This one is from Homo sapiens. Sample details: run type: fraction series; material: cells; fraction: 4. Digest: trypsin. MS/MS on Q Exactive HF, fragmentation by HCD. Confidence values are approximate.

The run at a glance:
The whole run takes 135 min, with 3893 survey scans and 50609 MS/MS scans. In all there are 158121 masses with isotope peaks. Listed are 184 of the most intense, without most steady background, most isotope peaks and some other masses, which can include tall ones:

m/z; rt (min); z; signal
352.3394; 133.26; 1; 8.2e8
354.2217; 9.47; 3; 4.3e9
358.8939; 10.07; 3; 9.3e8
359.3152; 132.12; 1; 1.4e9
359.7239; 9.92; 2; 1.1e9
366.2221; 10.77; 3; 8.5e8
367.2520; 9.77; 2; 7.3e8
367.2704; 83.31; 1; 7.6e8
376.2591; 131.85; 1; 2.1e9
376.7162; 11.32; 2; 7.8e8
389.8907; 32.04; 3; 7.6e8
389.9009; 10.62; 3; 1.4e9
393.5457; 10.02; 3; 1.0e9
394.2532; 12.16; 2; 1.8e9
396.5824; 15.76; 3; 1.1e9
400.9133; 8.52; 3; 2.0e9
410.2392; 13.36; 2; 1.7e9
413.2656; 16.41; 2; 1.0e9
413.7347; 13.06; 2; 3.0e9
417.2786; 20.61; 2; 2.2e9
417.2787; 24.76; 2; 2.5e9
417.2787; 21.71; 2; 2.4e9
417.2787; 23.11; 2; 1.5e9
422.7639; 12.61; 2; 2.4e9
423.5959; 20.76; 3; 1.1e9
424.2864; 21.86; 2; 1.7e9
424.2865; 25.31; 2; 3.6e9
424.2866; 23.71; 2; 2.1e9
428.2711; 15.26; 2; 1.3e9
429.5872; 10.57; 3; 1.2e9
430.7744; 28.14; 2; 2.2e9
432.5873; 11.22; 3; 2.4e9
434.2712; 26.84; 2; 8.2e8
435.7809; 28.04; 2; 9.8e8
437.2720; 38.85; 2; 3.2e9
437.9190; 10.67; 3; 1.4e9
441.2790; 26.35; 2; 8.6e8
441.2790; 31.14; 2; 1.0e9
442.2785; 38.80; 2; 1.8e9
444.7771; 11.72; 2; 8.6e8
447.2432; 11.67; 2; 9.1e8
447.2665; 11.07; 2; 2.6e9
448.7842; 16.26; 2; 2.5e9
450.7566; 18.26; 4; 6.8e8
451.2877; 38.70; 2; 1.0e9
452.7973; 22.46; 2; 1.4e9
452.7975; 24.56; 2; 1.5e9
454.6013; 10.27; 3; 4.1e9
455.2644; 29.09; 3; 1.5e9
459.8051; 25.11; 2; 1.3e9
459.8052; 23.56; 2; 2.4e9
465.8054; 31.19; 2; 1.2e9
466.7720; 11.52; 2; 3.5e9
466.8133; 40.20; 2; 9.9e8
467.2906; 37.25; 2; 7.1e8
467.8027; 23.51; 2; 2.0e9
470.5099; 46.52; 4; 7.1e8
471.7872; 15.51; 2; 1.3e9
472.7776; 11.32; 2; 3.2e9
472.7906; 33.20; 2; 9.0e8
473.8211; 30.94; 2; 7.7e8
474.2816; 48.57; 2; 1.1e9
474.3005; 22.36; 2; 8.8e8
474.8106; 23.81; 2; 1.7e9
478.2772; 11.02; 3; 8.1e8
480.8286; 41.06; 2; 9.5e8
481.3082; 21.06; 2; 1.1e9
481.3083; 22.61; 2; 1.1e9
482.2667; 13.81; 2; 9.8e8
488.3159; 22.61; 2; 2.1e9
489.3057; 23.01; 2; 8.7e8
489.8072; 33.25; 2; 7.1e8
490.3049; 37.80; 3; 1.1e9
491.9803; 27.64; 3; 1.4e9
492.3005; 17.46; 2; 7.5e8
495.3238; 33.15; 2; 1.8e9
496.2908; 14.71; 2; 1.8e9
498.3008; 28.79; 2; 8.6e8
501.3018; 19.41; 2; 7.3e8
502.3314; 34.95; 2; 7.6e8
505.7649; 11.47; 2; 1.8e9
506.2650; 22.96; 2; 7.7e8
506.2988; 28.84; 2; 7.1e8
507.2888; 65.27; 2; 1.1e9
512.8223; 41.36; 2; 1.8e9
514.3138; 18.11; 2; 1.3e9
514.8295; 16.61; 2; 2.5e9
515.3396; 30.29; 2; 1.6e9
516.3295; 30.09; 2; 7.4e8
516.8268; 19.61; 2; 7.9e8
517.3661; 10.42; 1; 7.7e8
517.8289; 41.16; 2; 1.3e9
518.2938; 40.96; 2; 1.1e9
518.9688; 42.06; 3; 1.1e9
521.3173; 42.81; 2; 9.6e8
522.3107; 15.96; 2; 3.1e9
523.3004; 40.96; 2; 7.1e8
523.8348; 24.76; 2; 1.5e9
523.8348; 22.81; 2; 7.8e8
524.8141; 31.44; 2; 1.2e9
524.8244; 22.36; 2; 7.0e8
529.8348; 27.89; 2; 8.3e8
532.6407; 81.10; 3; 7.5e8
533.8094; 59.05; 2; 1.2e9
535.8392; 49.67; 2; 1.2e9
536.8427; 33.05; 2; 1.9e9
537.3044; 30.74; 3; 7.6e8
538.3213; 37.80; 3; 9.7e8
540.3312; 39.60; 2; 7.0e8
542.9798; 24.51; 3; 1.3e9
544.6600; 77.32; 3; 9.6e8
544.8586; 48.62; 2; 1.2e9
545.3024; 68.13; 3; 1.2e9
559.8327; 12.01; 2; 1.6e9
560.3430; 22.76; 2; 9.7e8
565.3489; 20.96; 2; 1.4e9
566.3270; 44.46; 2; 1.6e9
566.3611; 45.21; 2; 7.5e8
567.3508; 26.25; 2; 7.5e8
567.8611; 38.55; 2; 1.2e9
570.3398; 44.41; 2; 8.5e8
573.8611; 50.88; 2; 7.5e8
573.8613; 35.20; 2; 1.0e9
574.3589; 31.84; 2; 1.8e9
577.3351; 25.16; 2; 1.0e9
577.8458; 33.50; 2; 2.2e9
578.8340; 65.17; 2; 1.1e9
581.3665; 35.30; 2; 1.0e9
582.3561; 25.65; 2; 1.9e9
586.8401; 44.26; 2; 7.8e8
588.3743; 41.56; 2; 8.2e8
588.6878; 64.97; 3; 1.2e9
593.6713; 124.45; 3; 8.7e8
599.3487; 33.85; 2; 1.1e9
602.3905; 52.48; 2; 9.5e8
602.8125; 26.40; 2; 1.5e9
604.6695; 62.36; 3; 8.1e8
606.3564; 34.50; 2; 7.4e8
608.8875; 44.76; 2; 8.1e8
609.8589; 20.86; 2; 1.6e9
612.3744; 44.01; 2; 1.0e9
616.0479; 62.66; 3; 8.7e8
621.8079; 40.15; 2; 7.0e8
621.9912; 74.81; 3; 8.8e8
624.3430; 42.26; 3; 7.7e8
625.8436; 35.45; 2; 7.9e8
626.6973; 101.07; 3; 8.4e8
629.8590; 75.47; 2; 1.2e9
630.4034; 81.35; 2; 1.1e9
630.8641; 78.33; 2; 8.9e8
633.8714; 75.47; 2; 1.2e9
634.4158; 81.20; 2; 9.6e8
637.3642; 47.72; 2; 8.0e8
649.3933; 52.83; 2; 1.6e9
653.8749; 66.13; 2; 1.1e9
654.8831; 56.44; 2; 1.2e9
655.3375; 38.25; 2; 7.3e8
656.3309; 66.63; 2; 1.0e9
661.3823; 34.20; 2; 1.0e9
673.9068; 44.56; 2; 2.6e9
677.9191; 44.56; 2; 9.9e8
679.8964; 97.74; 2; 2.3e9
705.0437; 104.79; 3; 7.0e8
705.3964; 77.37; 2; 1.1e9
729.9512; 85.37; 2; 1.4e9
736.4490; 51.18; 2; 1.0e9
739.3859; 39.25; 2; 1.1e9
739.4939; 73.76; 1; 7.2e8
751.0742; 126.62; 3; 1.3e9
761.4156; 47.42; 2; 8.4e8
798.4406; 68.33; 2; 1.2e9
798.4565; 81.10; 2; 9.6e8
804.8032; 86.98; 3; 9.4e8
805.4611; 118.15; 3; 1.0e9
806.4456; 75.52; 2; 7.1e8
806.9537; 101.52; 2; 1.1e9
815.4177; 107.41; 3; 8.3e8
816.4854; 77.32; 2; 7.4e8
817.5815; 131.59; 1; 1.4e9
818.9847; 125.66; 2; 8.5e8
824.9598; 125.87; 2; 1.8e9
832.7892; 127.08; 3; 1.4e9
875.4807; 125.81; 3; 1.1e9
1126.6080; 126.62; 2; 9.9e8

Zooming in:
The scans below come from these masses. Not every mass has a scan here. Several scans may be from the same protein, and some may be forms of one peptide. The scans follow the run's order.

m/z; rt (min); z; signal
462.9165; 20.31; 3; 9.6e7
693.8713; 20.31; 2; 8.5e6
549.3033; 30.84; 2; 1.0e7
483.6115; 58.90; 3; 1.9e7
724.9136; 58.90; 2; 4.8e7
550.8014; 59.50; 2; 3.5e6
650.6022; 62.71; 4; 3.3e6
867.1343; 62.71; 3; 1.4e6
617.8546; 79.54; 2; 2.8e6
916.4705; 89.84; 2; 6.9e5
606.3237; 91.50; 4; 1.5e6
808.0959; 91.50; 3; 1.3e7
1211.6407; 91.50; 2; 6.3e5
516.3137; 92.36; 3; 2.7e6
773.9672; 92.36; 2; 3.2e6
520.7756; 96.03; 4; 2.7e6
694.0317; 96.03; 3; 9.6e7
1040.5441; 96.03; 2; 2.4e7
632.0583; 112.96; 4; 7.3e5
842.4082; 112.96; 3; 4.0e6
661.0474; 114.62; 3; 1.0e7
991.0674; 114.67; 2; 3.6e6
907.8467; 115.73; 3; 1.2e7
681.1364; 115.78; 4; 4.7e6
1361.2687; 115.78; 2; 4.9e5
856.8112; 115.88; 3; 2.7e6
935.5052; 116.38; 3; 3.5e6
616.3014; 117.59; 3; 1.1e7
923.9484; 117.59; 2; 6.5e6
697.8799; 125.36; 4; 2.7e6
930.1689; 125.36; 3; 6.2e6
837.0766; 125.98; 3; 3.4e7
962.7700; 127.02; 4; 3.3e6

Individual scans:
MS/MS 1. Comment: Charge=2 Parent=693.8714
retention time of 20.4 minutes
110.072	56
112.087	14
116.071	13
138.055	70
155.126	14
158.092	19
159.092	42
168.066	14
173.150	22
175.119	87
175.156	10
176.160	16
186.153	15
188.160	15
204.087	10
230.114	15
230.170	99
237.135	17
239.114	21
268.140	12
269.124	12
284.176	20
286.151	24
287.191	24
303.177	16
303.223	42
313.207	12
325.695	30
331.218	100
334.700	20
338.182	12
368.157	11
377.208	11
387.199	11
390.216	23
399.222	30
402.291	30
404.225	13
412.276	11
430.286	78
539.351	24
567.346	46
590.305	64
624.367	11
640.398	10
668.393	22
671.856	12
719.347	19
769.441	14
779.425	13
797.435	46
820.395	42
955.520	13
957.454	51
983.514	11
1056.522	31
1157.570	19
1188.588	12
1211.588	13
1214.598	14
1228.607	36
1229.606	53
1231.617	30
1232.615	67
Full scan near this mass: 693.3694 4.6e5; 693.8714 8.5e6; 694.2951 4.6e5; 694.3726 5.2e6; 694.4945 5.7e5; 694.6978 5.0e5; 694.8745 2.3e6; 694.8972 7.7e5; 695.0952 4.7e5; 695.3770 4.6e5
Potential peptides: {"[TMT6plex]-TVHTEWTQR": "very strong"}
From: Acylamino-acid-releasing enzyme (APEH, P13798)
Peak annotations: 331.218: b(1), 230.170: whole tag, 175.119: y(1), 430.286: b(2), 590.305: y(4), 110.072: imm H, 957.454: y(7), 567.346: b(3), 797.435: b(5), 820.395: y(6), 303.223: a(1), 159.092: imm W, 1056.522: y(8), 399.222: b(5)++, 325.695: b(4)-H2O++, 402.291: a(2), 286.151: y(2)-NH3, 539.351: a(3), 390.216: b(5)-H2O++, 668.393: b(4), 239.114: int HT, 334.700: b(4)++, 719.347: y(5), 158.092: y(1)-NH3, 237.135: int VH, 303.177: y(2), 230.114: int TQ, 769.441: a(5), 112.087: imm R-NH3, 955.520: a(6), 779.425: b(5)-H2O, 404.225: y(3), 338.182: int VHT, 412.276: b(2)-H2O, 368.157: int HTE, 387.199: y(3)-NH3, 983.514: b(6), 640.398: a(4)

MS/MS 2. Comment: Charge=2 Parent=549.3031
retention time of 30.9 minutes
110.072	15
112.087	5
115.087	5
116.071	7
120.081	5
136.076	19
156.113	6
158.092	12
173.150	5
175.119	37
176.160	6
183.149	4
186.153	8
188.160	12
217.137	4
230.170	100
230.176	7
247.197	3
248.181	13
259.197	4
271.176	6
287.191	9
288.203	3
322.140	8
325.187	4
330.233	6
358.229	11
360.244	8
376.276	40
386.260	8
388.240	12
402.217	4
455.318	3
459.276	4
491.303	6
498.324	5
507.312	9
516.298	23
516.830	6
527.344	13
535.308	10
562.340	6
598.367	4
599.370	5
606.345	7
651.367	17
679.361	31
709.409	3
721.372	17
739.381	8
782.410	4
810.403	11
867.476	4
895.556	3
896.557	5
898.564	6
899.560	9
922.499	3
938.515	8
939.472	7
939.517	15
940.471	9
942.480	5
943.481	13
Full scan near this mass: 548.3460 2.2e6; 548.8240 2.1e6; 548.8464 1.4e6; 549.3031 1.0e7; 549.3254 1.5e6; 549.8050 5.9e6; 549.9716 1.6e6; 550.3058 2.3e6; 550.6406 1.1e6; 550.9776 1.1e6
Potential peptides: {"[TMT6plex]-QTGYMLR": "very strong"}
From: BOS complex subunit NOMO2 (NOMO2, Q5JPE7) (or a close relative)
Peak annotations: 230.170: whole tag, 175.119: y(1), 679.361: b(4), 516.298: b(3), 136.076: imm Y, 651.367: a(4), 158.092: y(1)-NH3, 810.403: b(5), 358.229: b(1), 322.140: int TGY, 271.176: y(2)-NH3, 330.233: a(1), 112.087: imm R-NH3, 459.276: b(2), 782.410: a(5), 402.217: y(3)-NH3, 288.203: y(2)

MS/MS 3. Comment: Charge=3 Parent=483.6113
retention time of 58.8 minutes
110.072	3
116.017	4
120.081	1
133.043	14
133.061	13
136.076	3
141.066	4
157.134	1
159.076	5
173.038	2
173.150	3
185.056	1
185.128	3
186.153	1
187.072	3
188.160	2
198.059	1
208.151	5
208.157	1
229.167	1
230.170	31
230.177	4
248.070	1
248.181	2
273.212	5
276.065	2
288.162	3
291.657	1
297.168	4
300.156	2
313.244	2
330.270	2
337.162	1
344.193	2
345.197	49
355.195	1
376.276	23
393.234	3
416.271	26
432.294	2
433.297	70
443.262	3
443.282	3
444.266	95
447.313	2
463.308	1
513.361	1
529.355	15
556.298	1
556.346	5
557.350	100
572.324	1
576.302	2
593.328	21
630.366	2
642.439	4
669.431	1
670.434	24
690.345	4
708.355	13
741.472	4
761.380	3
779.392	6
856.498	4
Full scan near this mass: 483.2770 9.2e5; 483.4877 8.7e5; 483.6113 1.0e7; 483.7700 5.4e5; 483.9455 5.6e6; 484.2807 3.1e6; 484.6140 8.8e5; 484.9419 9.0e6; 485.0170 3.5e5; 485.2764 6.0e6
Potential peptides: {"[TMT6plex]-DVIIADC[Carbamidomethyl]GK[TMT6plex]": "very strong"}
From: Peptidyl-prolyl cis-trans isomerase B (PPIB, P23284)
Peak annotations: 557.350: b(3), 444.266: b(2), 433.297: y(2), 345.197: b(1), 230.170: whole tag, 416.271: a(2), 670.434: b(4), 376.276: y(1), 593.328: y(3), 529.355: a(3), 133.043: imm C(cam), 708.355: y(4), 779.392: y(5), 159.076: int AD-CO, 297.168: y(3)++, 856.498: b(6), 690.345: y(4)-H2O, 642.439: a(4), 741.472: b(5), 187.072: int AD, 761.380: y(5)-H2O, 185.128: int IA, 276.065: int DC[Carbamidomethyl], 576.302: y(3)-NH3, 300.156: int IAD, 157.134: int IA-CO, 248.070: int DC[Carbamidomethyl]-CO

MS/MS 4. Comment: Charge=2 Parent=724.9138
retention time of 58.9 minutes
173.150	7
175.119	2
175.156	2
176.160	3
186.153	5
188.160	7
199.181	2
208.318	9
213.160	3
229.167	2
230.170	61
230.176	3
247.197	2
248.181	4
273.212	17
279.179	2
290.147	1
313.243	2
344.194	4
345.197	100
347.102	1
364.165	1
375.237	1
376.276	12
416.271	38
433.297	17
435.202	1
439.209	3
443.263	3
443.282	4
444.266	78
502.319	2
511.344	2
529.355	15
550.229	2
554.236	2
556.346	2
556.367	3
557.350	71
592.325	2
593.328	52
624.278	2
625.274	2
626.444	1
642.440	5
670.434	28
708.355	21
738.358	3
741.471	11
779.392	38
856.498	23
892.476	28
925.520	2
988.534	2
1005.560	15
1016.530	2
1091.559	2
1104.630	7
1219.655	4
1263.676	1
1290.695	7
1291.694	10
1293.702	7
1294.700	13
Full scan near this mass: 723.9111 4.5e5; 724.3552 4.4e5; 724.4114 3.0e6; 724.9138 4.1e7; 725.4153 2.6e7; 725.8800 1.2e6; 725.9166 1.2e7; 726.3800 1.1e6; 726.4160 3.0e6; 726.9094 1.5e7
Same neutral mass as scan 3, in a different charge state and at about the same time. The peaks in common include that scan's b(4), b(5), b(6), y(1), y(2), y(3), y(4) and y(5).
Potential peptides: {"[TMT6plex]-DVIIADC[Carbamidomethyl]GK[TMT6plex]": "very strong"}
From: Peptidyl-prolyl cis-trans isomerase B (PPIB, P23284)
Peak annotations: 345.197: b(1), 444.266: b(2), 557.350: b(3), 230.170: whole tag, 593.328: y(3), 779.392: y(5), 416.271: a(2), 670.434: b(4), 892.476: y(6), 856.498: b(6), 708.355: y(4), 433.297: y(2), 529.355: a(3), 1005.560: y(7), 376.276: y(1), 741.471: b(5), 1104.630: y(8), 642.440: a(4), 213.160: int VI, 988.534: y(7)-NH3, 1016.530: b(7), 347.102: int ADC[Carbamidomethyl]

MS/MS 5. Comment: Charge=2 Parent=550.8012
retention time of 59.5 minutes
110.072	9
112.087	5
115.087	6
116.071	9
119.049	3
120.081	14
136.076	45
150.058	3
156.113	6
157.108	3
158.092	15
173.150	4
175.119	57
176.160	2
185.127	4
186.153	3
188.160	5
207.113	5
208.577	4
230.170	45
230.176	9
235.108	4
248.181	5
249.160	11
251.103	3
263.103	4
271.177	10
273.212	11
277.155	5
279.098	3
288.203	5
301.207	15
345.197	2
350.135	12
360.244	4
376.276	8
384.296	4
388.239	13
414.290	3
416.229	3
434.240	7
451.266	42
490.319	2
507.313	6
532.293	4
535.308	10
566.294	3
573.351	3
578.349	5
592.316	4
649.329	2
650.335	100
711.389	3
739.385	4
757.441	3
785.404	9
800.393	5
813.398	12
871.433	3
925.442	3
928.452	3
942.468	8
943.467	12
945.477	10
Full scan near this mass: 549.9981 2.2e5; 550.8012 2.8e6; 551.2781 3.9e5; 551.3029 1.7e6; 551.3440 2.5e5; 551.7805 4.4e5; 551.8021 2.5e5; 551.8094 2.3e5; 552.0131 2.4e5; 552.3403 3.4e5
Potential peptides: {"[TMT6plex]-ASFDYLR": "very strong"}
From: Sesquipedalian-1 (PHETA1, Q8N4B1)
Peak annotations: 650.335: b(4), 175.119: y(1), 136.076: imm Y, 230.170: whole tag, 451.266: y(3), 158.092: y(1)-NH3, 301.207: b(1), 120.081: imm F, 388.239: b(2), 813.398: b(5), 350.135: int SFD, 273.212: a(1), 249.160: int YL-CO, 535.308: b(3), 271.177: y(2)-NH3, 785.404: a(5), 434.240: y(3)-NH3, 507.313: a(3), 288.203: y(2), 800.393: y(6), 112.087: imm R-NH3, 207.113: int SF-CO, 277.155: int YL, 360.244: a(2), 263.103: int FD, 235.108: int SF, 251.103: int DY-CO, 157.108: y(1)-H2O, 279.098: int DY, 566.294: y(4)

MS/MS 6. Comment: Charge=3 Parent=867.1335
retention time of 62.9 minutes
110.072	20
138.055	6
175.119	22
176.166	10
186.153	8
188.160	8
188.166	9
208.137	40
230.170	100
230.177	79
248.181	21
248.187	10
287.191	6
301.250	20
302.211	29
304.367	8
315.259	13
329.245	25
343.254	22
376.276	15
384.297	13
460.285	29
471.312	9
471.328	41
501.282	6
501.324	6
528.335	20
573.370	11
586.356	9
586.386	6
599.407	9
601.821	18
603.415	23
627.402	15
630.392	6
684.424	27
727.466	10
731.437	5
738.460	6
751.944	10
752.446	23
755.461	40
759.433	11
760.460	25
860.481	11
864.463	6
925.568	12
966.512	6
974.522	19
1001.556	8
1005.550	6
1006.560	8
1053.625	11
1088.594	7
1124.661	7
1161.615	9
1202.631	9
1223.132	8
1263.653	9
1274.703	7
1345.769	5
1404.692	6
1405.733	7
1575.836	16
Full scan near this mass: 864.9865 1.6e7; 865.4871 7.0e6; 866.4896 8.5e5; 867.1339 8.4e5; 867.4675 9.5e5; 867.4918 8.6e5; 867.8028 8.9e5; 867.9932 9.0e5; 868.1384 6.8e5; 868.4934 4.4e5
Potential peptides: {"[TMT6plex]-LQGVGALGQAASDNSGPEDAK[TMT6plex]R": "very strong"}
From: BOS complex subunit NOMO2 (NOMO2, Q5JPE7) (or a close relative)
Peak annotations: 230.170: whole tag, 755.461: b(6), 302.211: y(3)++, 684.424: b(5), 603.415: y(3), 175.119: y(1), 343.254: b(1), 528.335: b(3), 601.821: y(9)++, 627.402: b(4), 315.259: a(1), 925.568: b(8), 1053.625: b(9), 727.466: a(6), 599.407: a(4), 471.312: b(2), 1202.631: y(9), 1001.556: y(7), 1088.594: y(8), 1124.661: b(10), 501.282: y(7)++, 586.386: y(3)-NH3, 1404.692: y(11)

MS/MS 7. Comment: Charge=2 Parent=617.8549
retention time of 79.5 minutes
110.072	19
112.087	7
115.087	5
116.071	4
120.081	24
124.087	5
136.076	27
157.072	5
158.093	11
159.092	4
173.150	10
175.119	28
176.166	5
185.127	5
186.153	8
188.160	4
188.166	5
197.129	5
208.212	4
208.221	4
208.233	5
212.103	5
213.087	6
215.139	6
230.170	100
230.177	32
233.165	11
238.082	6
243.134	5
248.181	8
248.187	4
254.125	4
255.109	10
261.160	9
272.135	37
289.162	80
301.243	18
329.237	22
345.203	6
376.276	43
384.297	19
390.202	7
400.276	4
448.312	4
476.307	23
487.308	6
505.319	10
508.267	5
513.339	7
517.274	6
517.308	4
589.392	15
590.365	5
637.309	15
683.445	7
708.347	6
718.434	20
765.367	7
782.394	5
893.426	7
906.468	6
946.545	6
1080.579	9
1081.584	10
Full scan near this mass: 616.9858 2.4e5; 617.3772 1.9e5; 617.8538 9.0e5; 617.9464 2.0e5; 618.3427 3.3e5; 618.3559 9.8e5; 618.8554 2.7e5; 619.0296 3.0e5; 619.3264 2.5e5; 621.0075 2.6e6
Potential peptides: {"[TMT6plex]-VFLEIDNR": "very strong"}
From: Neurogenic locus notch homolog protein 2 (NOTCH2, Q04721)
Peak annotations: 230.170: whole tag, 289.162: y(2), 272.135: y(2)-NH3, 175.119: y(1), 120.081: imm F, 476.307: b(2), 329.237: b(1), 718.434: b(4), 301.243: a(1), 589.392: b(3), 158.093: y(1)-NH3, 112.087: imm R-NH3, 390.202: int FLE, 517.274: y(4), 946.545: b(6), 906.468: y(7), 448.312: a(2)

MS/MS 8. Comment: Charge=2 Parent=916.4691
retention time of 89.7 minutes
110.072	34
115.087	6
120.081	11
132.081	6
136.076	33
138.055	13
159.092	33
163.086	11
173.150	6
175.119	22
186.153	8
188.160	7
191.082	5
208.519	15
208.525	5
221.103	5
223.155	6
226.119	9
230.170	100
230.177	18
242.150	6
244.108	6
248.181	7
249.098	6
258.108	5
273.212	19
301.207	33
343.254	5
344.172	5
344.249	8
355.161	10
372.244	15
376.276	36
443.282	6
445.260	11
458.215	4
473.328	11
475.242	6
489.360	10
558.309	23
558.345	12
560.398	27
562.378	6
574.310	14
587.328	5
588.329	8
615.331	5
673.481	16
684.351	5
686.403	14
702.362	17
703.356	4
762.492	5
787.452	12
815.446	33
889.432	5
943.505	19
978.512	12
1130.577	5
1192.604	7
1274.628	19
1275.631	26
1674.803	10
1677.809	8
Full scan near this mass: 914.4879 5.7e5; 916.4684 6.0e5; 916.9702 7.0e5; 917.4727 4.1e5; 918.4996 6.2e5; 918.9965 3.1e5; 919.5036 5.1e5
Potential peptides: {"[TMT6plex]-AAADGSLQWEVGGWR": "very strong"}
From: RUS family member 1 (RUSF1, Q96GQ5)
Peak annotations: 230.170: whole tag, 159.092: imm W, 815.446: b(7), 301.207: b(1), 1275.631: y(11) iso1, 558.309: b(4), 175.119: y(1), 943.505: b(8), 273.212: a(1), 1274.628: y(11), 702.362: b(6), 372.244: b(2), 574.310: y(5), 787.452: a(7), 344.249: a(2), 475.242: y(4), 443.282: b(3), 258.108: int AAD, 684.351: b(6)-H2O, 344.172: y(2)-NH3, 889.432: y(7), 615.331: b(5), 1130.577: y(9), 458.215: y(4)-NH3, 703.356: y(6)

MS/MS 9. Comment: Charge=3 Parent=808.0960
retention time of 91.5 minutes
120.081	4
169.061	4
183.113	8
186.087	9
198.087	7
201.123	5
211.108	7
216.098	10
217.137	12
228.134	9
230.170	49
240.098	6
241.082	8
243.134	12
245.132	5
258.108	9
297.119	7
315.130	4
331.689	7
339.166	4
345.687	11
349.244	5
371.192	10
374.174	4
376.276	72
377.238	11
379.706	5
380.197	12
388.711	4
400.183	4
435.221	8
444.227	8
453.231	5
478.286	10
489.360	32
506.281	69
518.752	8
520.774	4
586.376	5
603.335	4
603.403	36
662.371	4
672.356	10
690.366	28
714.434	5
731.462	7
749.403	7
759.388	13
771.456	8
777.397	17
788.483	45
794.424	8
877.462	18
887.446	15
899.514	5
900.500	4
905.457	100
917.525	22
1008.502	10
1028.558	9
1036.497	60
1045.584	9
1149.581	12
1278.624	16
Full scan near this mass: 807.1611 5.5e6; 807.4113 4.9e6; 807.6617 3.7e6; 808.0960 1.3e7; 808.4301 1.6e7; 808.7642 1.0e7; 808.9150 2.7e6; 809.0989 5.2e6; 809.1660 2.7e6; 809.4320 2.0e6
Potential peptides: {"[TMT6plex]-FEPSSQMIEVQEGQNLK[TMT6plex]": "very strong"}
From: BOS complex subunit NOMO2 (NOMO2, Q5JPE7) (or a close relative)
Peak annotations: 905.457: b(6), 376.276: y(1), 506.281: b(2), 1036.497: b(7), 230.170: whole tag, 788.483: y(5), 603.403: y(3), 489.360: y(2), 690.366: b(4), 917.525: y(6), 877.462: a(6), 777.397: b(5), 1278.624: b(9), 887.446: b(6)-H2O, 759.388: b(5)-H2O, 243.134: int IE, 1149.581: b(8), 217.137: int MI-CO, 377.238: b(1), 672.356: b(4)-H2O, 1008.502: a(7), 478.286: a(2), 216.098: int SQ, 1045.584: y(7), 1028.558: y(7)-NH3, 258.108: int QE, 228.134: int VQ, 186.087: int GQ, 771.456: y(5)-NH3, 749.403: a(5), 297.119: int QEG-H2O, 198.087: int SQ-H2O, 731.462: y(4), 240.098: int QE-H2O, 714.434: y(4)-NH3, 899.514: y(6)-H2O, 586.376: y(3)-NH3, 245.132: int MI, 349.244: a(1), 315.130: int QEG, 603.335: b(3), 400.183: int PSSQ, 900.500: y(6)-NH3, 374.174: int MIE, 120.081: imm F, 662.371: a(4)

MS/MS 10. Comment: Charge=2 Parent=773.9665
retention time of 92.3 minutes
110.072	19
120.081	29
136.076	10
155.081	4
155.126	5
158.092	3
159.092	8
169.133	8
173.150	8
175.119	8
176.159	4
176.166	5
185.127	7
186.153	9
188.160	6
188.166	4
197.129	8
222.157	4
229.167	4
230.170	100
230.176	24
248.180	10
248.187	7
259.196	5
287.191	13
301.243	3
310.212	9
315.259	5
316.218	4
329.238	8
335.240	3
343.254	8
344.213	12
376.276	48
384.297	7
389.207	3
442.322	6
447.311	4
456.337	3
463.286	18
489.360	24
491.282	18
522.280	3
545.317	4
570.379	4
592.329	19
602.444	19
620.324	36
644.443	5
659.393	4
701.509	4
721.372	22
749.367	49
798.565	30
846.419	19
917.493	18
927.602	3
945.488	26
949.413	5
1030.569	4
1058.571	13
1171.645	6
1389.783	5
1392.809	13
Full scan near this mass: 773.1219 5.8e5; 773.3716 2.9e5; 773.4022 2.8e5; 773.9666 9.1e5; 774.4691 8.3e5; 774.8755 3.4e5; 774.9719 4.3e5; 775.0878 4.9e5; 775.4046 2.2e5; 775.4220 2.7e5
Potential peptides: {"[TMT6plex]-GGFEEPVLLK[TMT6plex]": "very strong"}
From: Deoxynucleoside triphosphate triphosphohydrolase SAMHD1 (SAMHD1, Q9Y3Z3)
Peak annotations: 230.170: whole tag, 749.367: b(5), 376.276: y(1), 620.324: b(4), 798.565: y(5), 120.081: imm F, 945.488: b(7), 489.360: y(2), 721.372: a(5), 846.419: b(6), 592.329: a(4), 602.444: y(3), 491.282: b(3), 463.286: a(3), 917.493: a(7), 1058.571: b(8), 287.191: b(1), 344.213: b(2), 310.212: int PVL, 197.129: int PV, 169.133: int PV-CO, 1171.645: b(9), 259.196: a(1), 316.218: a(2), 701.509: y(4), 927.602: y(6)

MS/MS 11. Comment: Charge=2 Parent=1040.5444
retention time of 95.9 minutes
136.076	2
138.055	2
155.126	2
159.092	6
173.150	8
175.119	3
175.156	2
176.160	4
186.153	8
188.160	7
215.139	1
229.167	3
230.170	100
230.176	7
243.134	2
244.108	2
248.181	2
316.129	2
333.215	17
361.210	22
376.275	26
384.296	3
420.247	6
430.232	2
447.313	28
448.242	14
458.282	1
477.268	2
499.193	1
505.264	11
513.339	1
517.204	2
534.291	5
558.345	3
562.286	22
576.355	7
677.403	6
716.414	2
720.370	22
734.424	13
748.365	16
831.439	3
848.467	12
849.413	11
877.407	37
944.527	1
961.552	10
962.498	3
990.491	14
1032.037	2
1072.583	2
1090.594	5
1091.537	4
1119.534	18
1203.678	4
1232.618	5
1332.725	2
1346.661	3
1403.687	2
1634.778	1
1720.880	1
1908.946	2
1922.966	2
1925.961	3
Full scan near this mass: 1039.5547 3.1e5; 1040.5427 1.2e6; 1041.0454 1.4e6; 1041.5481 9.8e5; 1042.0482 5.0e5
Potential peptides: {"[TMT6plex]-MSGGWELELNGTEAK[TMT6plex]": "very strong"}
From: Complement component 1 Q subcomponent-binding protein, mitochondrial (C1QBP, Q07021)
Peak annotations: 230.170: whole tag, 877.407: b(6), 447.313: y(2), 376.275: y(1), 720.370: a(5), 361.210: b(1), 562.286: b(4), 1119.534: b(8), 333.215: a(1), 748.365: b(5), 990.491: b(7), 448.242: b(2), 734.424: y(5), 848.467: y(6), 849.413: a(6), 505.264: b(3), 961.552: y(7), 576.355: y(3), 420.247: a(2), 159.092: imm W, 677.403: y(4), 1090.594: y(8), 534.291: a(4), 1232.618: b(9), 1091.537: a(8), 1203.678: y(9), 1346.661: b(10), 962.498: a(7), 558.345: y(3)-H2O, 831.439: y(6)-NH3, 244.108: int GW, 477.268: a(3), 243.134: int EL, 1032.037: parent-NH3++, 316.129: int WE, 1332.725: y(10), 1403.687: b(11), 430.232: b(2)-H2O, 1072.583: y(8)-H2O, 716.414: y(5)-H2O, 215.139: int EL-CO, 944.527: y(7)-NH3

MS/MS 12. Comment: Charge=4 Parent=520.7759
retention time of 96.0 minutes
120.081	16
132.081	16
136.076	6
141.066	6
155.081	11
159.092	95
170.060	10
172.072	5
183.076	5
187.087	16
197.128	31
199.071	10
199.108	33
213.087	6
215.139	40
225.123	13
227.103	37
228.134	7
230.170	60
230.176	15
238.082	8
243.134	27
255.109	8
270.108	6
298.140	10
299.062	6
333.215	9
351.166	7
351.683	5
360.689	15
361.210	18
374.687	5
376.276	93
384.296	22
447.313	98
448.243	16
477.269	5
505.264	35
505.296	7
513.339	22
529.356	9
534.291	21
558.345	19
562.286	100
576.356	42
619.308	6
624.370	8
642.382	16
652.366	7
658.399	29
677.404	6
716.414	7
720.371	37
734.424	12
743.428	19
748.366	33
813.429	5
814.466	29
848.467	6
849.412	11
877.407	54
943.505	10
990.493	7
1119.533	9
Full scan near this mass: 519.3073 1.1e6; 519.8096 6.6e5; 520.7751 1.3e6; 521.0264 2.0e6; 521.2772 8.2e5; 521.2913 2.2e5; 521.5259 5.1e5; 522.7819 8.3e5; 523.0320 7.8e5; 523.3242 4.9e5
The same neutral mass as scan 11, at another charge and at about the same time. The peaks in common include that scan's b(7), b(8), y(1), y(2), y(3), y(4), y(5) and y(6).
Potential peptides: {"[TMT6plex]-MSGGWELELNGTEAK[TMT6plex]": "very strong"}
From: Complement component 1 Q subcomponent-binding protein, mitochondrial (C1QBP, Q07021)
Peak annotations: 562.286: b(4), 447.313: y(2), 159.092: imm W, 376.276: y(1), 230.170: whole tag, 877.407: b(6), 576.356: y(3), 215.139: int EL-CO, 720.371: a(5), 505.264: b(3), 748.366: b(5), 243.134: int EL, 534.291: a(4), 558.345: y(3)-H2O, 361.210: b(1), 448.243: b(2), 225.123: int EL-H2O, 734.424: y(5), 849.412: a(6), 1119.533: b(8), 333.215: a(1), 228.134: int LN, 716.414: y(5)-H2O, 990.493: b(7), 848.467: y(6), 677.404: y(4), 172.072: int NG, 477.269: a(3)

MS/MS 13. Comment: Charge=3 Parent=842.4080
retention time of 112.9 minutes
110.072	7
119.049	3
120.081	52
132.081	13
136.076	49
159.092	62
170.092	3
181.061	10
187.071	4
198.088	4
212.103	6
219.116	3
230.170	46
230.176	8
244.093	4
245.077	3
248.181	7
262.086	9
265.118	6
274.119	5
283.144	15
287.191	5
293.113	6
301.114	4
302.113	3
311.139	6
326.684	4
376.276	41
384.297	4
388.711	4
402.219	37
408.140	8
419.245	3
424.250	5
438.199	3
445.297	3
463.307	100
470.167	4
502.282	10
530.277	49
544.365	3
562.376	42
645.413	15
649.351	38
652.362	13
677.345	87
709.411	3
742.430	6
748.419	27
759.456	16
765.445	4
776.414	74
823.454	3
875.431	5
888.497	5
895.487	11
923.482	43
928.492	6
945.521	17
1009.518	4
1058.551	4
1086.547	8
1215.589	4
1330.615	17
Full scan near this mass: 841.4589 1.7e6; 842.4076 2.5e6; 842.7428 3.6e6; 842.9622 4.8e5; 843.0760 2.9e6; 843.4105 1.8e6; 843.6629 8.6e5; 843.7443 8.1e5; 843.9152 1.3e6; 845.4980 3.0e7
Potential peptides: {"[TMT6plex]-GDQFVFYEDWGENM[Oxidation]VSK[TMT6plex]": "very strong"}
From: Acylamino-acid-releasing enzyme (APEH, P13798)
Peak annotations: 463.307: y(2), 677.345: b(4), 776.414: b(5), 159.092: imm W, 120.081: imm F, 530.277: b(3), 136.076: imm Y, 230.170: whole tag, 923.482: b(6), 562.376: y(3), 376.276: y(1), 649.351: a(4), 402.219: b(2), 748.419: a(5), 945.521: y(7)-CH4SO, 1330.615: b(9), 759.456: y(5)-CH4SO, 645.413: y(4)-CH4SO, 283.144: int FY-CO, 895.487: a(6), 502.282: a(3), 262.086: int NM[Oxidation], 1086.547: b(7), 408.140: int YED, 293.113: int YE, 265.118: int YE-CO, 311.139: int FY, 888.497: y(6)-CH4SO, 287.191: b(1), 274.119: int DW-CO, 301.114: int GEN, 244.093: int DQ, 1215.589: b(8), 1009.518: y(7), 1058.551: a(7), 187.071: int GE, 245.077: int ED, 544.365: y(3)-H2O, 709.411: y(4), 823.454: y(5), 445.297: y(2)-H2O, 302.113: int DW

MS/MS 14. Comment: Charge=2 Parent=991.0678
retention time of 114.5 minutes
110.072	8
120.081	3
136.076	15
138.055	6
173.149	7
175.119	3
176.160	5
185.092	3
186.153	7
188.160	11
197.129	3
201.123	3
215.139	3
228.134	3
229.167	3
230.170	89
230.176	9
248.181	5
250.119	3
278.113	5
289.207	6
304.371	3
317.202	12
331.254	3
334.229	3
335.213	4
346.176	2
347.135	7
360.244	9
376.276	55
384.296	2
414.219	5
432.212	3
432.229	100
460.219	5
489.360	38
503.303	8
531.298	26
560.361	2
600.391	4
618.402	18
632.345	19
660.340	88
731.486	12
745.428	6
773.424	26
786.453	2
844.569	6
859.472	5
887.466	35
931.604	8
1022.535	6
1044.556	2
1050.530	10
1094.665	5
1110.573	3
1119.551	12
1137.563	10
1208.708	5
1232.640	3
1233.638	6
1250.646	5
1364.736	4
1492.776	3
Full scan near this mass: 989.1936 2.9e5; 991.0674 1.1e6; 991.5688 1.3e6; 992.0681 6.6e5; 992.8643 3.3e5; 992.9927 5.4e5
Potential peptides: {"[TMT6plex]-SDVEINYSLIEIK[TMT6plex]": "very strong"}
From: BOS complex subunit NOMO2 (NOMO2, Q5JPE7) (or a close relative)
Peak annotations: 432.229: b(2), 230.170: whole tag, 660.340: b(4), 376.276: y(1), 489.360: y(2), 887.466: b(6), 773.424: b(5), 531.298: b(3), 632.345: a(4), 618.402: y(3), 136.076: imm Y, 731.486: y(4), 317.202: b(1), 1119.551: b(8)-H2O, 1137.563: b(8), 1050.530: b(7), 503.303: a(3), 931.604: y(6), 745.428: a(5), 289.207: a(1), 844.569: y(5), 1022.535: a(7), 1250.646: b(9), 278.113: int NY, 414.219: b(2)-H2O, 859.472: a(6), 1208.708: y(8), 1094.665: y(7), 600.391: y(3)-H2O, 201.123: int SL, 1492.776: b(11), 1232.640: b(9)-H2O, 228.134: int IN, 250.119: int NY-CO

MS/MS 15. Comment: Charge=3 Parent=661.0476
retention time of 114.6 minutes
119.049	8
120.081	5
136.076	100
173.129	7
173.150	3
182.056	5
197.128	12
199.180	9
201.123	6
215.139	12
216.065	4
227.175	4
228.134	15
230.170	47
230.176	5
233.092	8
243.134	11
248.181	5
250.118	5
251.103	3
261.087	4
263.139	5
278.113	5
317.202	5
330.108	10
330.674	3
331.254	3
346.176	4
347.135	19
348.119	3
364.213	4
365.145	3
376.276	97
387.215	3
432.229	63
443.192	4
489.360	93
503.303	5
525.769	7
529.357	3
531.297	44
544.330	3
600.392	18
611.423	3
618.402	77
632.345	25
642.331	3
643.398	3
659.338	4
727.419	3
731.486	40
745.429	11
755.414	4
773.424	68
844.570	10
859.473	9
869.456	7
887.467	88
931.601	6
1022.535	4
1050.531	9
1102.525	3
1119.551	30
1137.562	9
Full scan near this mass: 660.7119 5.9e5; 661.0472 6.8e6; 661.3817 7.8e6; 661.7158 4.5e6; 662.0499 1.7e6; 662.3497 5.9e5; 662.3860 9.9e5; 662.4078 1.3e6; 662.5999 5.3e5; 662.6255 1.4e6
Same neutral mass as scan 14, at another charge and at about the same time. The peaks in common include that scan's b(7), b(8), y(1), y(2), y(3), y(4), y(5) and y(6).
Potential peptides: {"[TMT6plex]-SDVEINYSLIEIK[TMT6plex]": "very strong"}
From: BOS complex subunit NOMO2 (NOMO2, Q5JPE7) (or a close relative)
Peak annotations: 136.076: imm Y, 376.276: y(1), 489.360: y(2), 887.467: b(6), 618.402: y(3), 773.424: b(5), 432.229: b(2), 230.170: whole tag, 531.297: b(3), 731.486: y(4), 1119.551: b(8)-H2O, 347.135: int NYS-H2O, 600.392: y(3)-H2O, 228.134: int IN, 215.139: int EI-CO, 745.429: a(5), 243.134: int EI, 844.570: y(5), 1137.562: b(8), 859.473: a(6), 199.180: int LI-CO, 1050.531: b(7), 233.092: int YS-H2O, 173.129: int SL-CO, 869.456: b(6)-H2O, 201.123: int SL, 931.601: y(6), 317.202: b(1), 503.303: a(3), 278.113: int NY, 250.118: int NY-CO, 755.414: b(5)-H2O, 227.175: int LI, 1022.535: a(7), 642.331: b(4)-H2O, 251.103: int YS, 365.145: int NYS

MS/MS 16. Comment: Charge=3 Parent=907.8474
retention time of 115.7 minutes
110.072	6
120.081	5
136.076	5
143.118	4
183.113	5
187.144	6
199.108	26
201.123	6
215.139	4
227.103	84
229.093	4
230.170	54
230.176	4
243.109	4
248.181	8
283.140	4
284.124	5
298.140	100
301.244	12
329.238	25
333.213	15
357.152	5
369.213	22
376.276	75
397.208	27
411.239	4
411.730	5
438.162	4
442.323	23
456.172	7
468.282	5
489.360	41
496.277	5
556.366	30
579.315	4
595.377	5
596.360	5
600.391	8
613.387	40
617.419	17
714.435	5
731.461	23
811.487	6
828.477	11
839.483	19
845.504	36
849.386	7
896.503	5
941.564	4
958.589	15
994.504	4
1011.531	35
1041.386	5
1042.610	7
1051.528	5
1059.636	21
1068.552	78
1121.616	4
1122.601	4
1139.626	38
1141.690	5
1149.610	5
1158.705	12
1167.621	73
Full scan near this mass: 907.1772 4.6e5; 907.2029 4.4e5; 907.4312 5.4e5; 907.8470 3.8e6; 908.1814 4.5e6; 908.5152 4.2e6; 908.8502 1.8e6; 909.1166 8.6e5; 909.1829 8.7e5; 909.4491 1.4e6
Potential peptides: {"[TMT6plex]-VLNGPEGDGVPEAVVTLNNQIK[TMT6plex]": "very strong"}
From: BOS complex subunit NOMO2 (NOMO2, Q5JPE7) (or a close relative)
Peak annotations: 298.140: int PEA, 227.103: int PE, 1068.552: b(9), 376.276: y(1), 1167.621: b(10), 230.170: whole tag, 489.360: y(2), 613.387: b(4), 1139.626: a(10), 845.504: y(5), 1011.531: b(8), 556.366: b(3), 397.208: int VPEA, 199.108: int PE-CO, 329.238: b(1), 442.323: b(2), 731.461: y(4), 1059.636: y(7), 839.483: b(6), 617.419: y(3), 958.589: y(6), 301.244: a(1), 1158.705: y(8), 828.477: y(5)-NH3, 600.391: y(3)-NH3, 456.172: int PEGDG, 1042.610: y(7)-NH3, 187.144: int TL-CO, 811.487: a(6), 201.123: int VT, 596.360: b(4)-NH3, 896.503: b(7), 1051.528: b(9)-NH3, 284.124: int GPE, 595.377: b(4)-H2O, 714.435: y(4)-NH3, 357.152: int NNQ, 1149.610: b(10)-H2O, 183.113: int VT-H2O, 496.277: int PEAVV, 941.564: y(6)-NH3, 229.093: int NN, 243.109: int NQ, 994.504: b(8)-NH3, 215.139: int TL

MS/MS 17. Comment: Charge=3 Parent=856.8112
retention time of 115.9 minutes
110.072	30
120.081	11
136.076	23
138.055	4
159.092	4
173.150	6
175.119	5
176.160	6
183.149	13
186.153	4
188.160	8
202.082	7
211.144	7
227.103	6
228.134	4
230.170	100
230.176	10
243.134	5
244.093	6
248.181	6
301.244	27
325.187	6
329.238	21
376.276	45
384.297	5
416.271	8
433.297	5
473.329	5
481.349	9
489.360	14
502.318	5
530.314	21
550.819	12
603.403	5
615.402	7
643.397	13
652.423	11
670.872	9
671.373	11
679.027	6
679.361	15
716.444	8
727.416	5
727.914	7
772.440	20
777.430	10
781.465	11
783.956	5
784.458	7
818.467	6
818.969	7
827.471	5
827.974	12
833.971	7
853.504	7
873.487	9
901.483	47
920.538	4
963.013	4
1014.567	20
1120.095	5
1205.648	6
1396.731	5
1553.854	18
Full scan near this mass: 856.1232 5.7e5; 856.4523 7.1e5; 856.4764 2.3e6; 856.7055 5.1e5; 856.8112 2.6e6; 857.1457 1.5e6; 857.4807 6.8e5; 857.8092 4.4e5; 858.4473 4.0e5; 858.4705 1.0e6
Potential peptides: {"[TMT6plex]-VSNLEELPLNEYREYIK[TMT6plex] via the M+1 peak": "very strong"}
From: Ferroptosis suppressor protein 1 (AIFM2, Q9BRQ8)
Peak annotations: 230.170: whole tag, 901.483: b(6), 376.276: y(1), 301.244: a(1), 136.076: imm Y, 530.314: b(3), 329.238: b(1), 772.440: b(5), 1014.567: b(7), 1553.854: y(10), 489.360: y(2), 643.397: b(4), 183.149: int LP-CO, 550.819: y(6)++, 652.423: y(3), 781.465: y(4), 777.430: y(10)++, 873.487: a(6), 416.271: b(2), 211.144: int LP, 833.971: y(11)++, 202.082: int SN, 615.402: a(4), 244.093: int NE, 325.187: int PLN, 1120.095: y(16)++, 243.134: int LE, 502.318: a(3), 228.134: int NL, 963.013: y(13)++, 920.538: y(5)-NH3

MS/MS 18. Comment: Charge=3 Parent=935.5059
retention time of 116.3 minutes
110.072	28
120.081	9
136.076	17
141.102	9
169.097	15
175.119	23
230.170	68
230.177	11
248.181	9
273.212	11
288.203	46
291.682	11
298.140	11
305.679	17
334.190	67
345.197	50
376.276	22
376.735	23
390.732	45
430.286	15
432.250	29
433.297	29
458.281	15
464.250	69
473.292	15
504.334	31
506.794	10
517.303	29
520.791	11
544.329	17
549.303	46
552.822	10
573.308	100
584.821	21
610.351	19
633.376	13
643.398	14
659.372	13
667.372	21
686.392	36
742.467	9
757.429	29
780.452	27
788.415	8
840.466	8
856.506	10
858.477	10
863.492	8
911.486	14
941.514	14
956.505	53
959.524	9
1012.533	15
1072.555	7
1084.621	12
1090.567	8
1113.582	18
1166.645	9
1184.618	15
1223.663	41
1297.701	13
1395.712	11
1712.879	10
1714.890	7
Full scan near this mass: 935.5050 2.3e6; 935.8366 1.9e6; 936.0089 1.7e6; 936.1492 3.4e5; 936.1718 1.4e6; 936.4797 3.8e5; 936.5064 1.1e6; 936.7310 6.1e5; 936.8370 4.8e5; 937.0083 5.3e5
Potential peptides: {"[TMT6plex]-AATHGLM[Oxidation]LGALQGDGPLPAELEELR": "strong"}
From: RUS family member 1 (RUSF1, Q96GQ5)
Peak annotations: 464.250: b(7)++, 230.170: whole tag, 334.190: b(5)++, 956.505: y(8), 549.303: b(9)++, 288.203: y(2), 390.732: b(6)++, 1223.663: y(11), 110.072: imm H, 780.452: b(6), 175.119: y(1), 584.821: b(10)++, 667.372: b(5), 610.351: b(4), 305.679: b(4)++, 473.292: b(3), 169.097: int PA, 659.372: y(5), 1395.712: y(13), 298.140: int PAE, 273.212: a(1), 520.791: b(8)++, 141.102: int PA-CO, 1166.645: y(10), 863.492: b(7)-CH4SO, 788.415: y(6)

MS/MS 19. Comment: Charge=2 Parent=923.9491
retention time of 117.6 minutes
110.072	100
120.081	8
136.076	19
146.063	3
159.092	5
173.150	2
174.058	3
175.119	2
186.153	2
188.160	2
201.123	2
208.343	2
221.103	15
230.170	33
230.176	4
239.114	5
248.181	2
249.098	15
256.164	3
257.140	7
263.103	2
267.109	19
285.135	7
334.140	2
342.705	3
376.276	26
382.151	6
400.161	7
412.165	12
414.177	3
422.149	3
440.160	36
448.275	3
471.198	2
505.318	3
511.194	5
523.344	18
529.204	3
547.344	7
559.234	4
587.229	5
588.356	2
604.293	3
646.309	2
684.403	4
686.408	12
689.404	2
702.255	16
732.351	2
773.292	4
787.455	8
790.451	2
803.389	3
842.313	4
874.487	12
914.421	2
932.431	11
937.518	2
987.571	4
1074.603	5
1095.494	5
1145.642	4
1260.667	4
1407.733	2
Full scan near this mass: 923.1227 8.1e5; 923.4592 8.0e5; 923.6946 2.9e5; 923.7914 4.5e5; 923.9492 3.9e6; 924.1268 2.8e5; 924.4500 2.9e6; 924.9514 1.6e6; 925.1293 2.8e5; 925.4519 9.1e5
Potential peptides: {"[Acetyl]-MEHFDASLSTYFK[TMT6plex]": "very strong"}
From: Very long chain fatty acid elongase 5 (ELOVL5, Q9NYP7)
Peak annotations: 110.072: imm H, 440.160: b(3), 230.170: whole tag, 376.276: y(1), 267.109: int EH, 136.076: imm Y, 523.344: y(2), 702.255: b(5), 249.098: int EH-H2O, 874.487: y(5), 412.165: a(3), 686.408: y(3), 787.455: y(4), 120.081: imm F, 285.135: int HF, 400.161: int HFD, 257.140: int HF-CO, 587.229: b(4), 1074.603: y(7), 239.114: int EH-CO, 773.292: b(6), 842.313: b(7)-H2O, 559.234: a(4), 1260.667: y(9), 1145.642: y(8), 987.571: y(6), 422.149: b(3)-H2O, 146.063: a(1), 174.058: b(1), 414.177: int EHF, 529.204: int EHFD, 201.123: int SL, 263.103: int FD, 334.140: int FDA, 1407.733: y(10), 471.198: int HFDA

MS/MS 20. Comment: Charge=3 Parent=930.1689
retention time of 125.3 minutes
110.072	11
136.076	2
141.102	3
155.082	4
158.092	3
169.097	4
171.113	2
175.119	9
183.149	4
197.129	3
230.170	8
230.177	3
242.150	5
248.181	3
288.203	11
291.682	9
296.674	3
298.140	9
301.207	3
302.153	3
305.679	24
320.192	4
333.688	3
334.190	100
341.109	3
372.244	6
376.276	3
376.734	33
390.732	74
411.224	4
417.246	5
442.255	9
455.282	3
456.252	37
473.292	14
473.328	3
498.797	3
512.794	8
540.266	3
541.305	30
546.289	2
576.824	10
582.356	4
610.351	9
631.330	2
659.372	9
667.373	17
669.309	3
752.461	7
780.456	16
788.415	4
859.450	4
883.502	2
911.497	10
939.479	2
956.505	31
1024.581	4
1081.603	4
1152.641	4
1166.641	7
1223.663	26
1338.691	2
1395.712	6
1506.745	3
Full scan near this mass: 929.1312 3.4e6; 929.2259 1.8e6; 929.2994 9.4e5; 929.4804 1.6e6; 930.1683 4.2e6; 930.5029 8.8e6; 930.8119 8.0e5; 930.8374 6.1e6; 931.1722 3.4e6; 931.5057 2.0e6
Compared with scan 18, the neutral mass is about 16.01 Da lighter. The peaks in common include that scan's y(1), y(2), y(5), y(6), y(8), y(10), y(11) and y(13). Shifted by that mass, divided by the ion's charge: that scan's b(7)++ to 456.252, b(8)++ to 512.794, b(9)++ to 541.305, b(10)++ to 576.824.
Potential peptides: {"[TMT6plex]-AATHGLMLGALQGDGPLPAELEELR": "very strong"}
From: RUS family member 1 (RUSF1, Q96GQ5)
Peak annotations: 334.190: b(5)++, 390.732: b(6)++, 456.252: b(7)++, 956.505: y(8), 541.305: b(9)++, 1223.663: y(11), 305.679: b(4)++, 667.373: b(5), 780.456: b(6), 473.292: b(3), 288.203: y(2), 110.072: imm H, 911.497: b(7), 576.824: b(10)++, 175.119: y(1), 298.140: int PAE, 610.351: b(4), 659.372: y(5), 512.794: b(8)++, 230.170: whole tag, 1166.641: y(10), 752.461: a(6), 1395.712: y(13), 372.244: b(2), 242.150: int LQ, 417.246: y(3), 1152.641: b(10), 859.450: y(7), 169.097: int PA, 1081.603: b(9), 411.224: int LPAE, 582.356: a(4), 788.415: y(6), 155.082: int GP, 1024.581: b(8), 540.266: int PAELE, 301.207: b(1), 302.153: int GLM, 141.102: int PA-CO, 296.674: b(4)-H2O++, 1506.745: y(14)-NH3, 669.309: int PAELEE, 455.282: b(3)-H2O, 158.092: y(1)-NH3, 171.113: int GL, 883.502: a(7), 546.289: y(4), 1338.691: y(12), 939.479: y(8)-NH3

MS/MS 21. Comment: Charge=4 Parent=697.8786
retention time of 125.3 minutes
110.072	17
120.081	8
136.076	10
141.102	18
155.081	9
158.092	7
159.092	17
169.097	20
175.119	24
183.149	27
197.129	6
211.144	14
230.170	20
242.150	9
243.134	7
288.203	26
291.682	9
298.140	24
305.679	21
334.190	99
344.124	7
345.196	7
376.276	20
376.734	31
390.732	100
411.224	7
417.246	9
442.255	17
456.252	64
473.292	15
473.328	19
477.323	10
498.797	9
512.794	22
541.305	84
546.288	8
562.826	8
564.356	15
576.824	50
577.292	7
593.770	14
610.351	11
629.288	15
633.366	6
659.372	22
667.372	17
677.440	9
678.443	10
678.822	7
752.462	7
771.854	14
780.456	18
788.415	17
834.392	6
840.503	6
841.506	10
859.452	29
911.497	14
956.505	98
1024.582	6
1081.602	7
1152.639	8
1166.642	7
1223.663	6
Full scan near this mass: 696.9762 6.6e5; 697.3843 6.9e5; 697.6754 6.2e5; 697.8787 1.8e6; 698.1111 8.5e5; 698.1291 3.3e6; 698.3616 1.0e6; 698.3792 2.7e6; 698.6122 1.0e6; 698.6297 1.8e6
The same neutral mass as scan 20, in a different charge state and at about the same time. Recurring here: that scan's y(3), y(4), y(5), y(6), y(7), y(8), y(10) and y(11).
Potential peptides: {"[TMT6plex]-AATHGLMLGALQGDGPLPAELEELR": "very strong"}
From: RUS family member 1 (RUSF1, Q96GQ5)
Peak annotations: 390.732: b(6)++, 334.190: b(5)++, 956.505: y(8), 541.305: b(9)++, 456.252: b(7)++, 576.824: b(10)++, 859.452: y(7), 183.149: int PL-CO, 288.203: y(2), 175.119: y(1), 298.140: int PAE, 512.794: b(8)++, 659.372: y(5), 305.679: b(4)++, 230.170: whole tag, 169.097: int PA, 780.456: b(6), 141.102: int PA-CO, 788.415: y(6), 110.072: imm H, 667.372: b(5), 473.292: b(3), 211.144: int PL, 911.497: b(7), 610.351: b(4), 242.150: int LQ, 155.081: int GP, 417.246: y(3), 546.288: y(4), 1152.639: b(10), 243.134: int EL, 158.092: y(1)-NH3, 1166.642: y(10), 411.224: int LPAE, 752.462: a(6), 1081.602: b(9), 633.366: b(11)++, 1223.663: y(11), 1024.582: b(8)

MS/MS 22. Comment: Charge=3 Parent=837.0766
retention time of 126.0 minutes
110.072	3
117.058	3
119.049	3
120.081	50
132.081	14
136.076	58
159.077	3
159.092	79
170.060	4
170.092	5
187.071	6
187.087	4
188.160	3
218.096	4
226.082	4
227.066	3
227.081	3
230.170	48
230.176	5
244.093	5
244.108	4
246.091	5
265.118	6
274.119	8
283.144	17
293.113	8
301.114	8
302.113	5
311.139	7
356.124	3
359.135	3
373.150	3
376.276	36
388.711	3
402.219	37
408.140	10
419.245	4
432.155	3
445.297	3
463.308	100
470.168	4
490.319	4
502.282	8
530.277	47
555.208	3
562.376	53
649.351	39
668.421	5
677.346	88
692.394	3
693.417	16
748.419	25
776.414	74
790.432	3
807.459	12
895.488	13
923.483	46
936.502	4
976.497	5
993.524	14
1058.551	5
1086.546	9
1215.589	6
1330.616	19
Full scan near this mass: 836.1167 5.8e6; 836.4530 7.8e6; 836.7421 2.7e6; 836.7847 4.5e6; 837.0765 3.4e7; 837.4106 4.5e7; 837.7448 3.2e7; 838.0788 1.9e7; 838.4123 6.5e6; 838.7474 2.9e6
Compared with scan 13, the neutral mass is about 15.99 Da lighter. Shared peaks include scan 13's b(5), b(6), b(7), b(8), b(9), y(1), y(2) and y(3). Moved by the same mass: scan 13's y(4) to 693.417, y(5) to 807.459, y(7) to 993.524.
Potential peptides: {"[TMT6plex]-GDQFVFYEDWGENMVSK[TMT6plex]": "very strong"}
From: Acylamino-acid-releasing enzyme (APEH, P13798)
Peak annotations: 463.308: y(2), 677.346: b(4), 159.092: imm W, 776.414: b(5), 136.076: imm Y, 562.376: y(3), 120.081: imm F, 230.170: whole tag, 530.277: b(3), 923.483: b(6), 649.351: a(4), 402.219: b(2), 376.276: y(1), 748.419: a(5), 1330.616: b(9), 283.144: int FY-CO, 693.417: y(4), 993.524: y(7), 895.488: a(6), 807.459: y(5), 408.140: int YED, 1086.546: b(7), 274.119: int DW-CO, 502.282: a(3), 293.113: int YE, 301.114: int GEN, 311.139: int FY, 265.118: int YE-CO, 1215.589: b(8), 187.071: int GE, 244.093: int DQ, 246.091: int NM, 1058.551: a(7), 302.113: int DW, 976.497: y(7)-NH3, 218.096: int NM-CO, 244.108: int WG, 936.502: y(6), 445.297: y(2)-H2O, 555.208: int FYED, 432.155: int GENM, 359.135: int DWG, 373.150: int WGE, 790.432: y(5)-NH3, 159.077: int GE-CO

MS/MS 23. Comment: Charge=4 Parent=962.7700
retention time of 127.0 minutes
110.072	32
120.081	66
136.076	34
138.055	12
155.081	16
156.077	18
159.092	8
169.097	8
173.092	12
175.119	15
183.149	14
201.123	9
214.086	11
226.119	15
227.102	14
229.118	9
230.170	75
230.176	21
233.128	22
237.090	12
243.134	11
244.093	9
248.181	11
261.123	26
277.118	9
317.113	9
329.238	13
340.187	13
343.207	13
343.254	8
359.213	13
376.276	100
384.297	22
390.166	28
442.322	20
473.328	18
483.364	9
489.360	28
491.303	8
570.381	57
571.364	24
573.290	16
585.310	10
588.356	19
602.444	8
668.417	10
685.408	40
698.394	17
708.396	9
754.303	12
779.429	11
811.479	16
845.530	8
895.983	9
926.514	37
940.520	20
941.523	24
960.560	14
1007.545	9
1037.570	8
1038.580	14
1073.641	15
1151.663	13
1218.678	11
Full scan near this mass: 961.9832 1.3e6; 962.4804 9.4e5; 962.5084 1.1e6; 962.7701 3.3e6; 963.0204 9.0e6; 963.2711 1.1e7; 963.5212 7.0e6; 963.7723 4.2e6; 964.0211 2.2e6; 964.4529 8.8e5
Potential peptides: {"[TMT6plex]-VLQPPPEQENVQYAGLDFEAILLQPGSPPDK[TMT6plex]": "strong"}
From: Acylamino-acid-releasing enzyme (APEH, P13798)
Peak annotations: 376.276: y(1), 230.170: whole tag, 120.081: imm F, 570.381: b(3), 685.408: y(4), 926.514: y(7), 136.076: imm Y, 442.322: b(2), 588.356: y(3), 329.238: b(1), 343.207: y(4)++, 491.303: y(2)

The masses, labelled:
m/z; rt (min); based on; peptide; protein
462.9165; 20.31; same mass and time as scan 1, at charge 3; [TMT6plex]-TVHTEWTQR; APEH
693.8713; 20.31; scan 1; [TMT6plex]-TVHTEWTQR; APEH
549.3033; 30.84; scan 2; [TMT6plex]-QTGYMLR; NOMO2 (or a close relative)
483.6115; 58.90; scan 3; [TMT6plex]-DVIIADC[Carbamidomethyl]GK[TMT6plex]; PPIB
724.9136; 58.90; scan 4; [TMT6plex]-DVIIADC[Carbamidomethyl]GK[TMT6plex]; PPIB
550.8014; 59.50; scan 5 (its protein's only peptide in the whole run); [TMT6plex]-ASFDYLR; PHETA1 (rests on one peptide)
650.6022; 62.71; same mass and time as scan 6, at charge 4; [TMT6plex]-LQGVGALGQAASDNSGPEDAK[TMT6plex]R; NOMO2 (or a close relative)
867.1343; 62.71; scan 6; [TMT6plex]-LQGVGALGQAASDNSGPEDAK[TMT6plex]R; NOMO2 (or a close relative)
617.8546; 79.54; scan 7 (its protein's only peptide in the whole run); [TMT6plex]-VFLEIDNR; NOTCH2 (rests on one peptide)
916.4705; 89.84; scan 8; [TMT6plex]-AAADGSLQWEVGGWR; RUSF1
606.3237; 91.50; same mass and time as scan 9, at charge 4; [TMT6plex]-FEPSSQMIEVQEGQNLK[TMT6plex]; NOMO2 (or a close relative)
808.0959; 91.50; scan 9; [TMT6plex]-FEPSSQMIEVQEGQNLK[TMT6plex]; NOMO2 (or a close relative)
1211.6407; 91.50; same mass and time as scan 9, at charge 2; [TMT6plex]-FEPSSQMIEVQEGQNLK[TMT6plex]; NOMO2 (or a close relative)
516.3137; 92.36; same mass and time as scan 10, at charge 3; [TMT6plex]-GGFEEPVLLK[TMT6plex]; SAMHD1
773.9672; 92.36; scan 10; [TMT6plex]-GGFEEPVLLK[TMT6plex]; SAMHD1
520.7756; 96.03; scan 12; [TMT6plex]-MSGGWELELNGTEAK[TMT6plex]; C1QBP
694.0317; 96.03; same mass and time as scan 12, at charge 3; [TMT6plex]-MSGGWELELNGTEAK[TMT6plex]; C1QBP
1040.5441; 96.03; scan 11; [TMT6plex]-MSGGWELELNGTEAK[TMT6plex]; C1QBP
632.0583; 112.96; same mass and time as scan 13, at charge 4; [TMT6plex]-GDQFVFYEDWGENM[Oxidation]VSK[TMT6plex]; APEH
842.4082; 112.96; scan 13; [TMT6plex]-GDQFVFYEDWGENM[Oxidation]VSK[TMT6plex]; APEH
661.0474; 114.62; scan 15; [TMT6plex]-SDVEINYSLIEIK[TMT6plex]; NOMO2 (or a close relative)
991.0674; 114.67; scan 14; [TMT6plex]-SDVEINYSLIEIK[TMT6plex]; NOMO2 (or a close relative)
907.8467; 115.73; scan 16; [TMT6plex]-VLNGPEGDGVPEAVVTLNNQIK[TMT6plex]; NOMO2 (or a close relative)
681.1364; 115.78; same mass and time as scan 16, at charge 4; [TMT6plex]-VLNGPEGDGVPEAVVTLNNQIK[TMT6plex]; NOMO2 (or a close relative)
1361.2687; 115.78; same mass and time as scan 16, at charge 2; [TMT6plex]-VLNGPEGDGVPEAVVTLNNQIK[TMT6plex]; NOMO2 (or a close relative)
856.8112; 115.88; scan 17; [TMT6plex]-VSNLEELPLNEYREYIK[TMT6plex] via the M+1 peak; AIFM2
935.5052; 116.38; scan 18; [TMT6plex]-AATHGLM[Oxidation]LGALQGDGPLPAELEELR; RUSF1
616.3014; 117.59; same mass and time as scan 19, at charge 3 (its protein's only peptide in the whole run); [Acetyl]-MEHFDASLSTYFK[TMT6plex]; ELOVL5 (rests on one peptide)
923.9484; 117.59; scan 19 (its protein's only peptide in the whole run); [Acetyl]-MEHFDASLSTYFK[TMT6plex]; ELOVL5 (rests on one peptide)
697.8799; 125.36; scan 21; [TMT6plex]-AATHGLMLGALQGDGPLPAELEELR; RUSF1
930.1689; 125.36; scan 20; [TMT6plex]-AATHGLMLGALQGDGPLPAELEELR; RUSF1
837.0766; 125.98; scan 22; [TMT6plex]-GDQFVFYEDWGENMVSK[TMT6plex]; APEH
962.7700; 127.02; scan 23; [TMT6plex]-VLQPPPEQENVQYAGLDFEAILLQPGSPPDK[TMT6plex]; APEH

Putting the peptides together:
- Scans 1, 13, 22 and 23: 3 peptides of Acylamino-acid-releasing enzyme (APEH, P13798). These scans cover residues 45-53, 203-219 and 467-497 of its 732 residues.
- Scans 2, 6, 9, 14, 15 and 16: 5 peptides of BOS complex subunit NOMO2 (NOMO2, Q5JPE7). These scans cover residues 45-57, 335-356, 587-593, 935-951 and 1191-1212 of its 1267 residues. Each could also come from a close relative.
- Scans 8, 18, 20 and 21: 2 peptides of RUS family member 1 (RUSF1, Q96GQ5). These scans cover residues 26-40 and 381-405 of its 468 residues.